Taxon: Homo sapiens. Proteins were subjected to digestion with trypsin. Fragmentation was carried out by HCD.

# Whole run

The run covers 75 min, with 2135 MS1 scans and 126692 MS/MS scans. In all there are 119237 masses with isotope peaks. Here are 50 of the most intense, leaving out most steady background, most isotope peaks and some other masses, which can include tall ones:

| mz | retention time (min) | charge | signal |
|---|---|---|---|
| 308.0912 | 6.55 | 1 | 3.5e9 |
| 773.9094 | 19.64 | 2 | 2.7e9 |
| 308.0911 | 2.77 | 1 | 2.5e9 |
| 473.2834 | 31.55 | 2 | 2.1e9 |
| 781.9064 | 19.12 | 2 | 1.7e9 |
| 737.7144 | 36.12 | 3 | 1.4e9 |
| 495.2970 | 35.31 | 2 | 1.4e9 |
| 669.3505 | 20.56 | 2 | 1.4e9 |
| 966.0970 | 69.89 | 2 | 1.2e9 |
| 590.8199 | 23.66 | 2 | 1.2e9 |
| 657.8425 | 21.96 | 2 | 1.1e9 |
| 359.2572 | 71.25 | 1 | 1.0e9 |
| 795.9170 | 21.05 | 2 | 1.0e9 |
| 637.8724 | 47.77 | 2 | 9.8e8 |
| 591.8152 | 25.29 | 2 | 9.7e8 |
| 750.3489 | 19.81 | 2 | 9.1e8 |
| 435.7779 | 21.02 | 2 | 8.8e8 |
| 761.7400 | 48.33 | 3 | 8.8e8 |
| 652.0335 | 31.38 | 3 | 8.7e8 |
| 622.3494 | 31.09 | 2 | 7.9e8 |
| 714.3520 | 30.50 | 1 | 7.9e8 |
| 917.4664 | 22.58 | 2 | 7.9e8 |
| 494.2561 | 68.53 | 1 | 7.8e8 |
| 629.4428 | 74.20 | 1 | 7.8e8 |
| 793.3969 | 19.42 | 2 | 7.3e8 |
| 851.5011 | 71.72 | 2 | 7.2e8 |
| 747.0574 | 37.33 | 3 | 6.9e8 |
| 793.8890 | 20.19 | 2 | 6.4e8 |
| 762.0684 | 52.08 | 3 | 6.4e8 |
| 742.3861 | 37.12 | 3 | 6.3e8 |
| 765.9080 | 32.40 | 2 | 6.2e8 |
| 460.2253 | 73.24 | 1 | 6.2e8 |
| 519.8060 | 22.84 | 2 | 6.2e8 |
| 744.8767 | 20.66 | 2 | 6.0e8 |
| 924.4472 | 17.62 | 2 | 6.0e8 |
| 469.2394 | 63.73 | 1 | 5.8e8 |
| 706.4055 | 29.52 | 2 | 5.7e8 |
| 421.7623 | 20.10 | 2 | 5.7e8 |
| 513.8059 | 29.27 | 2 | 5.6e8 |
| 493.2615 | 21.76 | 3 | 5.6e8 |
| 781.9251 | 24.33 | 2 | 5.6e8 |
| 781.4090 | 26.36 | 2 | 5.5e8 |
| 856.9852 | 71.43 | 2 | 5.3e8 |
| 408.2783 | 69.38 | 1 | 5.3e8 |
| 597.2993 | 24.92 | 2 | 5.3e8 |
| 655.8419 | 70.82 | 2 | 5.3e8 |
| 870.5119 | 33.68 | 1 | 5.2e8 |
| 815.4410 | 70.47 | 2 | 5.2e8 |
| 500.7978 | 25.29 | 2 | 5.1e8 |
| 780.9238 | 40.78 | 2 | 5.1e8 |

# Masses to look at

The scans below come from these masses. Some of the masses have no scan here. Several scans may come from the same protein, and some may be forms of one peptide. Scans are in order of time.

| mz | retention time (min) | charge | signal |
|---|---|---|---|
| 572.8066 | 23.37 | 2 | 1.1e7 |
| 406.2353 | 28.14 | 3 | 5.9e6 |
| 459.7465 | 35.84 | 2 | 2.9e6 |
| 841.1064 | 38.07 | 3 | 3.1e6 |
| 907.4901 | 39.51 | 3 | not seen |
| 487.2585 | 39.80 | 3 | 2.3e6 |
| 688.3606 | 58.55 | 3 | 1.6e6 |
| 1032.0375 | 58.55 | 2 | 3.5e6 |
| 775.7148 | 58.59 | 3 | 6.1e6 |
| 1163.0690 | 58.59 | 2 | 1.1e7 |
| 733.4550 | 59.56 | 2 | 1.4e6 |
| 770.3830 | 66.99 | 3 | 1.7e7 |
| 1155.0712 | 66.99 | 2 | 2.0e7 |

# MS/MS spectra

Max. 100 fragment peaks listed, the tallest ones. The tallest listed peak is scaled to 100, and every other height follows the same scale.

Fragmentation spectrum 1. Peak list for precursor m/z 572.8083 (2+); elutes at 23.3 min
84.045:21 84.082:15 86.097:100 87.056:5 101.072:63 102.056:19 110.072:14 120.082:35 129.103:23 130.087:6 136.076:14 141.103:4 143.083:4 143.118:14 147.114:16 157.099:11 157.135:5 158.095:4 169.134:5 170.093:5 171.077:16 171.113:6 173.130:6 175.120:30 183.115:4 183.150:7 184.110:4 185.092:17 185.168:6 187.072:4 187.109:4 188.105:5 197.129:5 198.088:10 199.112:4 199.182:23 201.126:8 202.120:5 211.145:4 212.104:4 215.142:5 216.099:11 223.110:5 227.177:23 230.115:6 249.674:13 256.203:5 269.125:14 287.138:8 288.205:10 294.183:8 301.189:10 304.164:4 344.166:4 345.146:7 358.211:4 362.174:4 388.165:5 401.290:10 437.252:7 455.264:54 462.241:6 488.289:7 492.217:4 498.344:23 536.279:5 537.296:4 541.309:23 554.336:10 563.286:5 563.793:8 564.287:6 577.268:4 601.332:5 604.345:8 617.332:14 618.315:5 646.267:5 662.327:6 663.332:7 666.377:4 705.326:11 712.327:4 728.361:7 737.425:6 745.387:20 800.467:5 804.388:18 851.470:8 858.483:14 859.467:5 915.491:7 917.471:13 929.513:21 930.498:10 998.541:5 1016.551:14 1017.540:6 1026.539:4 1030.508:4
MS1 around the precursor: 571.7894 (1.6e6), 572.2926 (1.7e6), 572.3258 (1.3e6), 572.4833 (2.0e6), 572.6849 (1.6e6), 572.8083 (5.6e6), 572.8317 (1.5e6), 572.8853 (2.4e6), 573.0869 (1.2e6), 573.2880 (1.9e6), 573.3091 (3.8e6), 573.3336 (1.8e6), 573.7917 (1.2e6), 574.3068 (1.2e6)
What each peak is: no ion series assigned
Likeliest peptide: unassigned

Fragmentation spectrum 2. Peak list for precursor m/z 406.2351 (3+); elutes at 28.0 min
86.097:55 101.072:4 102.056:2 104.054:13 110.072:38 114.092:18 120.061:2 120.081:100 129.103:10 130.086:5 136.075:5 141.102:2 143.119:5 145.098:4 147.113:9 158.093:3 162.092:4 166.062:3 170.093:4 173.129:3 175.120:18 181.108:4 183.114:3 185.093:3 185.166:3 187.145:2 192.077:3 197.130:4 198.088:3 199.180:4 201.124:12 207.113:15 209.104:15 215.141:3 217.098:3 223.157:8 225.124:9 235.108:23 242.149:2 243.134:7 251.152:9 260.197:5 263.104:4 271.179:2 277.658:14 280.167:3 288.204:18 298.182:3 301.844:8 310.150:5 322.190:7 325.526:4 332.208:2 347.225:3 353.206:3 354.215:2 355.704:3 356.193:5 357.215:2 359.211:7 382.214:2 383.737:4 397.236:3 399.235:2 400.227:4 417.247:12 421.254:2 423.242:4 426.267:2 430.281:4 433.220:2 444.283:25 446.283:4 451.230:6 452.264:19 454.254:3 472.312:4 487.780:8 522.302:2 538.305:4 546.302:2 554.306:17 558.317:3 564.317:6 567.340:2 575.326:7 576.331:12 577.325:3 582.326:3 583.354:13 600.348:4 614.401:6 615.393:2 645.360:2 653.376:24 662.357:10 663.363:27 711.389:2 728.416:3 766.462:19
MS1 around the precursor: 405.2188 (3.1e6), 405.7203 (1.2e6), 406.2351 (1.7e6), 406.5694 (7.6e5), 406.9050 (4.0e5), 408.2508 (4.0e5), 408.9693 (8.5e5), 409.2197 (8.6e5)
What each peak is: Imm-L/I = 86.097, Imm-E = 102.056, Imm-H = 110.072, a1 = 114.092, y1-NH3 = 158.093, y1 = 175.120, a2 = 215.141, b2-H2O = 225.124, b2 = 243.134, y2-NH3 = 271.179, y4 2+ = 277.658, y2 = 288.204, y7 3+ = 301.844, internal-TAH = 310.150, internal-AHL = 322.190, y8 3+ = 325.526, y6 2+ = 383.737, y3-H2O = 399.235, precursor-H2O 3+ = 400.227, y3 = 417.247, b4-H2O = 433.220, b4 = 451.230, y7 2+ = 452.264, y8 2+ = 487.780, y9 2+ = 538.305, b5-H2O = 546.302, y4 = 554.306, b5 = 564.317, y5 = 653.376, y6 = 766.462
Likeliest peptide: (fo)-ITAHLVHELR (0.90)

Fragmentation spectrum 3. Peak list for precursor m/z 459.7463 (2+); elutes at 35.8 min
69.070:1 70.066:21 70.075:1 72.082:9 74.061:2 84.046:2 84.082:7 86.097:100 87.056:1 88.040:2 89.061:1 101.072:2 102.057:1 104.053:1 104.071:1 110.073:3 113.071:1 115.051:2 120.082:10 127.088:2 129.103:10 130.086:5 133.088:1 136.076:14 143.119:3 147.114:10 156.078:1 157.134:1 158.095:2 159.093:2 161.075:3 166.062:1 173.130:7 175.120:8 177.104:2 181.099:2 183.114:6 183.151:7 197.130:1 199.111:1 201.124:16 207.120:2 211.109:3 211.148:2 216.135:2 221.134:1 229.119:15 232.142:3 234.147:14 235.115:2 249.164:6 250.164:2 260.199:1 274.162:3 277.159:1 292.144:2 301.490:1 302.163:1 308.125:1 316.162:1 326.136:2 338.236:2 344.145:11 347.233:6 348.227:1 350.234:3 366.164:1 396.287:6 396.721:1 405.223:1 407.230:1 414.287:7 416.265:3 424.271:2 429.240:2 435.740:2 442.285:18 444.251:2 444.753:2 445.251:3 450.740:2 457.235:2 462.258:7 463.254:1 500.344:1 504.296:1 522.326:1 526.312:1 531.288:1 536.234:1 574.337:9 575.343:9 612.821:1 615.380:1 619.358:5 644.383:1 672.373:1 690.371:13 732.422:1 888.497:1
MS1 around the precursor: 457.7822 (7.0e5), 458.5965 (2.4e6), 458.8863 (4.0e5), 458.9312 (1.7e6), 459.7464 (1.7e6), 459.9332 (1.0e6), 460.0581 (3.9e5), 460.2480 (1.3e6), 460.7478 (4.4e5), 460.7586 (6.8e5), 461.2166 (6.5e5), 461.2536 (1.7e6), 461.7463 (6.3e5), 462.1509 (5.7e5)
What each peak is: Imm-K-NH3 = 84.082, Imm-L/I = 86.097, a1 = 88.040, y1-H2O = 129.103, y1-NH3 = 130.086, y1 = 147.114, a2 = 201.124, b2-H2O = 211.109, y2-H2O = 216.135, b2 = 229.119, y2 = 234.147, b3-H2O = 326.136, b3 = 344.145, y3 = 347.233, a4 = 429.240, y4-H2O = 444.251, precursor-H2O 2+ = 450.740, b4 = 457.235, y4 = 462.258, y5 = 575.343, y6 = 690.371
Likeliest peptide: (fo)-SLDLDISK (0.80)

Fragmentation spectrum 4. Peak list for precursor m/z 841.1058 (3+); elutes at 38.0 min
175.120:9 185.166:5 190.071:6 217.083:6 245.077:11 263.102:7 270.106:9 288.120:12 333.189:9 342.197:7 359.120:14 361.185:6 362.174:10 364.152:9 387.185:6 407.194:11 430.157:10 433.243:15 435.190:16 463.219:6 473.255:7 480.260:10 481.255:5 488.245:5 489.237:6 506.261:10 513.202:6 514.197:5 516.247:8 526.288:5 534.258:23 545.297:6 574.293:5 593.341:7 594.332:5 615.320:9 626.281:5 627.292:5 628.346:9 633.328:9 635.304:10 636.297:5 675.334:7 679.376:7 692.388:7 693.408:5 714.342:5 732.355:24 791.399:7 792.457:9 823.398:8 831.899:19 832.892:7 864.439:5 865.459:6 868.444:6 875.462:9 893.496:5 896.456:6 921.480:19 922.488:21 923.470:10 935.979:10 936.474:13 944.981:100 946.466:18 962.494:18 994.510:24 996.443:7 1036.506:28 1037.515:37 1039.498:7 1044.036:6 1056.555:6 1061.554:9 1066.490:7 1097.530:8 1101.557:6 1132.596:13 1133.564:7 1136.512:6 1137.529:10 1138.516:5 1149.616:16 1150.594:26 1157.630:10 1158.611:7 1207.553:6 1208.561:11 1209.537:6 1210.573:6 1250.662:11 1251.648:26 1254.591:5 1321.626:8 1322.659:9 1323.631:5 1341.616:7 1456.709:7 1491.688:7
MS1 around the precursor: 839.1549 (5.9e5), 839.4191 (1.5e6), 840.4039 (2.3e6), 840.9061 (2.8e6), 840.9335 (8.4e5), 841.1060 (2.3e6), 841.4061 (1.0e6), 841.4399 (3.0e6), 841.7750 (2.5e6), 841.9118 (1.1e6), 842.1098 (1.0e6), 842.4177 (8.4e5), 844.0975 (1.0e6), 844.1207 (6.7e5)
What each peak is: b3-H2O = 270.106, b3 = 288.120, internal-DFV = 362.174, internal-TDF = 364.152, a4 = 407.194, y4 = 433.243, b4 = 435.190, internal-TDFV = 463.219, a5 = 506.261, b5-H2O = 516.247, b5 = 534.258, b6-H2O = 615.320, b6 = 633.328, y6 = 635.304, y7-H2O = 714.342, y7 = 732.355, y17 2+ = 896.456, b10-H2O = 923.470, y18-H2O 2+ = 935.979, y18-NH3 2+ = 936.474, y18 2+ = 944.981, y19 2+ = 994.510, b20-NH3 2+ = 1036.506, y10 = 1097.530, y12-H2O = 1321.626
Likeliest peptide: ATDFVVPGPGK(me)VEITYTPSDGTQK (0.30)

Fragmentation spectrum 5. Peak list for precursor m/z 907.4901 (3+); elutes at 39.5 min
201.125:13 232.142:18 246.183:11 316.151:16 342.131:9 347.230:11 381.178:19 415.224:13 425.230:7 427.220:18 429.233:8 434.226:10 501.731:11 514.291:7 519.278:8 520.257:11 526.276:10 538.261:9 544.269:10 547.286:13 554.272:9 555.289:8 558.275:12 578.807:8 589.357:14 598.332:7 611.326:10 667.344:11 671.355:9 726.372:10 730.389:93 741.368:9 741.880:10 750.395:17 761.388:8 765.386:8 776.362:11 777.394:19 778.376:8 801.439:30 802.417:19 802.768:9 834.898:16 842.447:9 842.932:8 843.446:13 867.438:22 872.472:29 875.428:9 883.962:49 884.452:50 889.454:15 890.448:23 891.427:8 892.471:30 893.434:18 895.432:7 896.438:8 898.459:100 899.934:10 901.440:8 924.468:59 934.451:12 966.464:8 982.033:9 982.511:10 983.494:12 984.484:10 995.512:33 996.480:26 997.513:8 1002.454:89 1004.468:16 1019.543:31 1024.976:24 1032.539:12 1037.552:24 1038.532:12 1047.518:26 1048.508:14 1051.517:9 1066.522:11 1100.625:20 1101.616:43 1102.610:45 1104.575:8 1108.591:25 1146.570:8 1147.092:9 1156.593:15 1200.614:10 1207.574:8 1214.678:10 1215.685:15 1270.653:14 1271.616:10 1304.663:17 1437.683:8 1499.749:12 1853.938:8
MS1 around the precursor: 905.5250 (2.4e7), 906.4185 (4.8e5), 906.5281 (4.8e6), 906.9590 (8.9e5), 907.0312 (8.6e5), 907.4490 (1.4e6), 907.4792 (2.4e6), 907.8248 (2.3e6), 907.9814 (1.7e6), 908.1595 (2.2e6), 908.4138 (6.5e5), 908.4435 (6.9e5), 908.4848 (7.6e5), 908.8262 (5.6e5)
What each peak is: no ion series assigned
Likeliest peptide: unassigned

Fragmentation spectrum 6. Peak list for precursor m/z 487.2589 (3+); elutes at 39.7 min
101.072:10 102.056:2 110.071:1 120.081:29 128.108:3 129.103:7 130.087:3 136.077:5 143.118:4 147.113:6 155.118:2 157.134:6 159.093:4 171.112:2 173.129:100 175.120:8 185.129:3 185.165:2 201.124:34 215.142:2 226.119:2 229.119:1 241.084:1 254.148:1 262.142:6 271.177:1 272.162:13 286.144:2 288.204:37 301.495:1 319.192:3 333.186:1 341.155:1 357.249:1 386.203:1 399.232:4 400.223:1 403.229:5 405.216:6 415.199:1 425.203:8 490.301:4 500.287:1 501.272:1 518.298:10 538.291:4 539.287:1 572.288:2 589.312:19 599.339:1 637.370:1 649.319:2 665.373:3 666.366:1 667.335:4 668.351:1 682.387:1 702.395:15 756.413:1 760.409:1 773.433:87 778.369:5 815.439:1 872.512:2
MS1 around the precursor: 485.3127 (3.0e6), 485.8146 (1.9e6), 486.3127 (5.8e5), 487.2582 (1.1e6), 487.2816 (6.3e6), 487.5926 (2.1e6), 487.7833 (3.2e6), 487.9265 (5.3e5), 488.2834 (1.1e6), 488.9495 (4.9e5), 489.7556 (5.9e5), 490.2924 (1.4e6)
What each peak is: Imm-Q = 101.072, Imm-E = 102.056, Imm-F = 120.081, y1-H2O = 129.103, y1-NH3 = 130.087, Imm-Y = 136.077, y1 = 147.113, y2 = 262.142, b5 2+ = 333.186, b3 = 405.216, y3 = 425.203, b4-H2O = 500.287, b4-NH3 = 501.272, b4 = 518.298, y4 = 538.291, y5-H2O = 649.319, b5 = 665.373, y5 = 667.335, y6-NH3 = 778.369
Likeliest peptide: FK(me)DIFQEIYDK (0.55); alternatively FKD(me)IFQEIYDK (0.15)

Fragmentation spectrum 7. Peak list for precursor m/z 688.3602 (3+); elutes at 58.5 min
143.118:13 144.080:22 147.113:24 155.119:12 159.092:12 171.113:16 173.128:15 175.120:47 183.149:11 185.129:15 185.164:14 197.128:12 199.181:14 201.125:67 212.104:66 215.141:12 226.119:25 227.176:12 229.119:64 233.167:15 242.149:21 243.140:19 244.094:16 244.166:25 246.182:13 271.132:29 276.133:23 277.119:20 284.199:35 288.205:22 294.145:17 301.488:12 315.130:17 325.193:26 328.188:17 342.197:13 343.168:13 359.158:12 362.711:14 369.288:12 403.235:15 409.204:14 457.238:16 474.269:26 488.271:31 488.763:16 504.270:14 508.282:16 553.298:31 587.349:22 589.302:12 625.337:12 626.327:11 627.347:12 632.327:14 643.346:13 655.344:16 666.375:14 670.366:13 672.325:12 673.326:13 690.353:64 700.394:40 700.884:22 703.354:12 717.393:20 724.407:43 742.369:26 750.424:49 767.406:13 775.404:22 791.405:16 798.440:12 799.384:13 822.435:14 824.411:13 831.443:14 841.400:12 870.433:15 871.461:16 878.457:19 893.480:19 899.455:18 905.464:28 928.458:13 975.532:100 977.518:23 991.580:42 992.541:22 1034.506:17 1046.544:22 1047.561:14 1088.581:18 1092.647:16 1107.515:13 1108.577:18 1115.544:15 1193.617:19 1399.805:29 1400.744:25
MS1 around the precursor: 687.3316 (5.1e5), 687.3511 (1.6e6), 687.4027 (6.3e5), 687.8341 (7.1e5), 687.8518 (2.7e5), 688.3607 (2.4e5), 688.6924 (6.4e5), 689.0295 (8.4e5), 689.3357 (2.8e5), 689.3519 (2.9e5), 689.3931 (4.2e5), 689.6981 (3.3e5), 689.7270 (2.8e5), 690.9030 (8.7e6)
What each peak is: y1 = 175.120, a2 = 201.125, b2 = 229.119, internal-LAV = 284.199, internal-NEA = 315.130, b3 = 328.188, y3 = 403.235, b4 = 457.238, y4 = 474.269, y8 2+ = 488.271, y5 = 587.349, y6 = 750.424, b7 = 799.384, b8 = 870.433, y7 = 878.457, y8 = 975.532, y9 = 1046.544, y10 = 1193.617
Likeliest peptide: DLVEVNEAFAPQYLAVER (0.99)

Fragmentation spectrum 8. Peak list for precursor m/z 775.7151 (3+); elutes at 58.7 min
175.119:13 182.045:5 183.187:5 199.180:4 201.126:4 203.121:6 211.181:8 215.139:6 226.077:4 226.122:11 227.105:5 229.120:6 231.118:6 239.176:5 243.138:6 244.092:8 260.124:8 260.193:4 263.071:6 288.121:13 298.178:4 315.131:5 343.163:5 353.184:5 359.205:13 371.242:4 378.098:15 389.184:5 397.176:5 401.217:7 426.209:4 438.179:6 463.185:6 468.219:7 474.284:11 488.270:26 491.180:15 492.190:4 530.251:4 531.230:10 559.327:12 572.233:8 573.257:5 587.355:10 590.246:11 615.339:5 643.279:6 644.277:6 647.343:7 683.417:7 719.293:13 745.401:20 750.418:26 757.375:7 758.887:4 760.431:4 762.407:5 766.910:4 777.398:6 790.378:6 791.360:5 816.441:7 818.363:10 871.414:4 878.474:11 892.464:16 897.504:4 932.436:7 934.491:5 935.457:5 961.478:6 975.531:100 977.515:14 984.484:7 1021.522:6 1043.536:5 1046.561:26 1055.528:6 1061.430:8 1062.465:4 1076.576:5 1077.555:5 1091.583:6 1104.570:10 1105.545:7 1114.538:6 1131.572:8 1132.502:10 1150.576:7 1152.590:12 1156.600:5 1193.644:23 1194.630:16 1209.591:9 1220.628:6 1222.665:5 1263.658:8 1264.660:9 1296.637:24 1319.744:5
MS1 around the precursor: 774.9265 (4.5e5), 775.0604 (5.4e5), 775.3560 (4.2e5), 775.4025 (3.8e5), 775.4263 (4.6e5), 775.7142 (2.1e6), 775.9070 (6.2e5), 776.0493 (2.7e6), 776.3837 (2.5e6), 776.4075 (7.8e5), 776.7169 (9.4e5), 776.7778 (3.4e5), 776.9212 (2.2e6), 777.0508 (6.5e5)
Against scan 7, the neutral mass is about 262.06 Da heavier. Shared peaks include scan 7's y1, y5, y6, y7, y8, y8 2+ and y9. Moved by the same mass: scan 7's b2 to 491.180 (b4 here), b3 to 590.246 (b5 here), b4 to 719.293 (b6 here), b7 to 1061.430 (b9 here), b8 to 1132.502 (b10 here).
What each peak is: y1 = 175.119, y4-NH3 2+ = 229.120, b2 = 263.071, internal-NEA = 315.131, internal-EVN = 343.163, b3 = 378.098, internal-PQY = 389.184, a4 = 463.185, y8 2+ = 488.270, b4 = 491.180, b5-H2O = 572.233, y5 = 587.355, b5 = 590.246, b6 = 719.293, y6 = 750.418, b7 = 818.363, y7 = 878.474, y8 = 975.531, y9 = 1046.561, b9 = 1061.430, y19 2+ = 1105.545, b10 = 1132.502, y10 = 1193.644, y11 = 1264.660
Likeliest peptide: DM(ox)DLVEVNEAFAPQYLAVER (0.99)

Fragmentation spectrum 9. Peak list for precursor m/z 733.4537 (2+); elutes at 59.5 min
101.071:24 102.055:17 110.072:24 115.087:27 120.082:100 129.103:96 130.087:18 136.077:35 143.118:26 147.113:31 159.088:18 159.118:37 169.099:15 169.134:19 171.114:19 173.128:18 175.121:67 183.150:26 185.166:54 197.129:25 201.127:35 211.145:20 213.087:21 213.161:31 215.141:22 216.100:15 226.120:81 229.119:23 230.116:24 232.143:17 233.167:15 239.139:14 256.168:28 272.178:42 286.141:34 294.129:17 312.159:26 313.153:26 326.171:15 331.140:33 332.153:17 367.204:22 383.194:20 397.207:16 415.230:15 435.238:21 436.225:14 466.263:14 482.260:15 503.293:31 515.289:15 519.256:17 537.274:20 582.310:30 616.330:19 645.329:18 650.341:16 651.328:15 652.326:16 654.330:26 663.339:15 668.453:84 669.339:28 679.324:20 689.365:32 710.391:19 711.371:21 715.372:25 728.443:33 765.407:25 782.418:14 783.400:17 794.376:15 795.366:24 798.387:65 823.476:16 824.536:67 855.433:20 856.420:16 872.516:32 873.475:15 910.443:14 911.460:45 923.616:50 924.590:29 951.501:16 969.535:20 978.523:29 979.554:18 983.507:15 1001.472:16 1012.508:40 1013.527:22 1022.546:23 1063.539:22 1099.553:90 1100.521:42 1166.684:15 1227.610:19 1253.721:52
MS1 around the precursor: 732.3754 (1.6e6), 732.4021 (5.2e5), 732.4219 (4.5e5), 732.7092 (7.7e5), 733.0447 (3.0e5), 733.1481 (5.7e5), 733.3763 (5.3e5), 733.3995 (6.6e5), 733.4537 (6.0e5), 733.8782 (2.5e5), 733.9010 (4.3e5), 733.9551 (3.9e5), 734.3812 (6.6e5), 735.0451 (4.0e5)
What each peak is: y1 = 175.121, a2 = 185.166, b2 = 213.161, y2 = 232.143, y6 = 668.453, y7 = 824.536, y8 = 923.616, y10 = 1166.684, y11 = 1253.721
Likeliest peptide: LVSGWVK(fo)PIIIGR (0.90)

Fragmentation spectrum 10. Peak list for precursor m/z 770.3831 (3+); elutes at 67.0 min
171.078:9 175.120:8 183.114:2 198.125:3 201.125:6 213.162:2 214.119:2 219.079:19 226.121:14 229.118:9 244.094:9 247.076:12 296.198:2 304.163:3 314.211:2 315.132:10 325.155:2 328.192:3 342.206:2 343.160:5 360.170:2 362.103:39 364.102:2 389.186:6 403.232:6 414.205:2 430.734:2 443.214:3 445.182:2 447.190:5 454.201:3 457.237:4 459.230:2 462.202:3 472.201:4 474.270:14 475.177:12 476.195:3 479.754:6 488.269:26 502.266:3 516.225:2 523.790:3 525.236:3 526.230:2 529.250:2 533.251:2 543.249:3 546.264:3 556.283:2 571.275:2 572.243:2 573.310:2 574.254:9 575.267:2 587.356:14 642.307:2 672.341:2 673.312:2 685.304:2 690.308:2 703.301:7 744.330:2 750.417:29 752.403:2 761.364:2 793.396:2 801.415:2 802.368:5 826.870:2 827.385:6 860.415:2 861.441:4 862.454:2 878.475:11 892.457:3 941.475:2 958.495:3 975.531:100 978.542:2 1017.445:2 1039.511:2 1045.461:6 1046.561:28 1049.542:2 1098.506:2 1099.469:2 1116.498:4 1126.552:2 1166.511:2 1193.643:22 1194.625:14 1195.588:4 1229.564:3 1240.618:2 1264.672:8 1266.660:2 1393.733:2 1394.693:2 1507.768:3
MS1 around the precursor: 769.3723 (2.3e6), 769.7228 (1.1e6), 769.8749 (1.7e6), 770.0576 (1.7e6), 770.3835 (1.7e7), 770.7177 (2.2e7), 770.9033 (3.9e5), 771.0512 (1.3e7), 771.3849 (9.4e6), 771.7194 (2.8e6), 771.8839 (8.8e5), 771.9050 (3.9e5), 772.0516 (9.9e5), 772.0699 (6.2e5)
Against scan 8, this peptide measures about 16.00 Da lighter. Recurring here: scan 8's y5, y6, y7, y8, y8 2+, y9, y10 and y11. Moved by the same mass: that scan's b2 to 247.076, b3 to 362.103, b5 to 574.254, b6 to 703.301, b7 to 802.368.
What each peak is: y1 = 175.120, internal-PQ-CO = 198.125, internal-DL-CO = 201.125, internal-LV = 213.162, internal-VN = 214.119, a2 = 219.079, internal-PQ = 226.121, internal-DL = 229.118, internal-NE = 244.094, b2 = 247.076, y2 = 304.163, internal-NEA = 315.132, internal-LVE = 342.206, b3 = 362.103, internal-PQY = 389.186, y3 = 403.232, y7-H2O 2+ = 430.734, y4-NH3 = 457.237, internal-MDLV = 459.230, internal-NEAF = 462.202, y4 = 474.270, y8-NH3 2+ = 479.754, y8 2+ = 488.269, internal-PQYL = 502.266, y9 2+ = 523.790, a5 = 546.264, internal-PQYLA = 573.310, b5 = 574.254, y5 = 587.356, b6 = 703.301, y6 = 750.417, b7 = 802.368, y7-NH3 = 861.441, y7 = 878.475, y8-NH3 = 958.495, y8 = 975.531, b9 = 1045.461, y9 = 1046.561, b10-NH3 = 1099.469, b10 = 1116.498, y10 = 1193.643, y11 = 1264.672, y12 = 1393.733, y13 = 1507.768
Likeliest peptide: DMDLVEVNEAFAPQYLAVER (0.99)

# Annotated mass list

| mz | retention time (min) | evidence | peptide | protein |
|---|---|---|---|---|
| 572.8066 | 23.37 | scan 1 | unknown | - |
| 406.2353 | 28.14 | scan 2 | (fo)-ITAHLVHELR | ACAA2 |
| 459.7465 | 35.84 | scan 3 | (fo)-SLDLDISK (uncertain) | ACAA2, if the peptide is right |
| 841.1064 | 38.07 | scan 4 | ATDFVVPGPGK(me)VEITYTPSDGTQK (only a guess) | IDH1, if the peptide is right |
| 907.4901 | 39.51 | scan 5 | unknown | - |
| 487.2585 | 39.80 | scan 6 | FK(me)DIFQEIYDK (uncertain) | IDH1, if the peptide is right |
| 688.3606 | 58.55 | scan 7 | DLVEVNEAFAPQYLAVER | ACAA2 |
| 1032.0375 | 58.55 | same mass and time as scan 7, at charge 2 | DLVEVNEAFAPQYLAVER | ACAA2 |
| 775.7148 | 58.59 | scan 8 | DM(ox)DLVEVNEAFAPQYLAVER | ACAA2 |
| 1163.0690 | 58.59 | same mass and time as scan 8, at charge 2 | DM(ox)DLVEVNEAFAPQYLAVER | ACAA2 |
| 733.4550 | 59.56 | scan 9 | LVSGWVK(fo)PIIIGR | IDH1 |
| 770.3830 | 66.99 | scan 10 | DMDLVEVNEAFAPQYLAVER | ACAA2 |
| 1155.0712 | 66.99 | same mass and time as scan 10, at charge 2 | DMDLVEVNEAFAPQYLAVER | ACAA2 |

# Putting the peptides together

- Scans 2, 7, 8 and 10: 3 peptides of 3-ketoacyl-CoA thiolase, mitochondrial (ACAA2, P42765). These scans cover residues 313-332 and 361-370 of its 397 residues. Scan 3 may belong here too.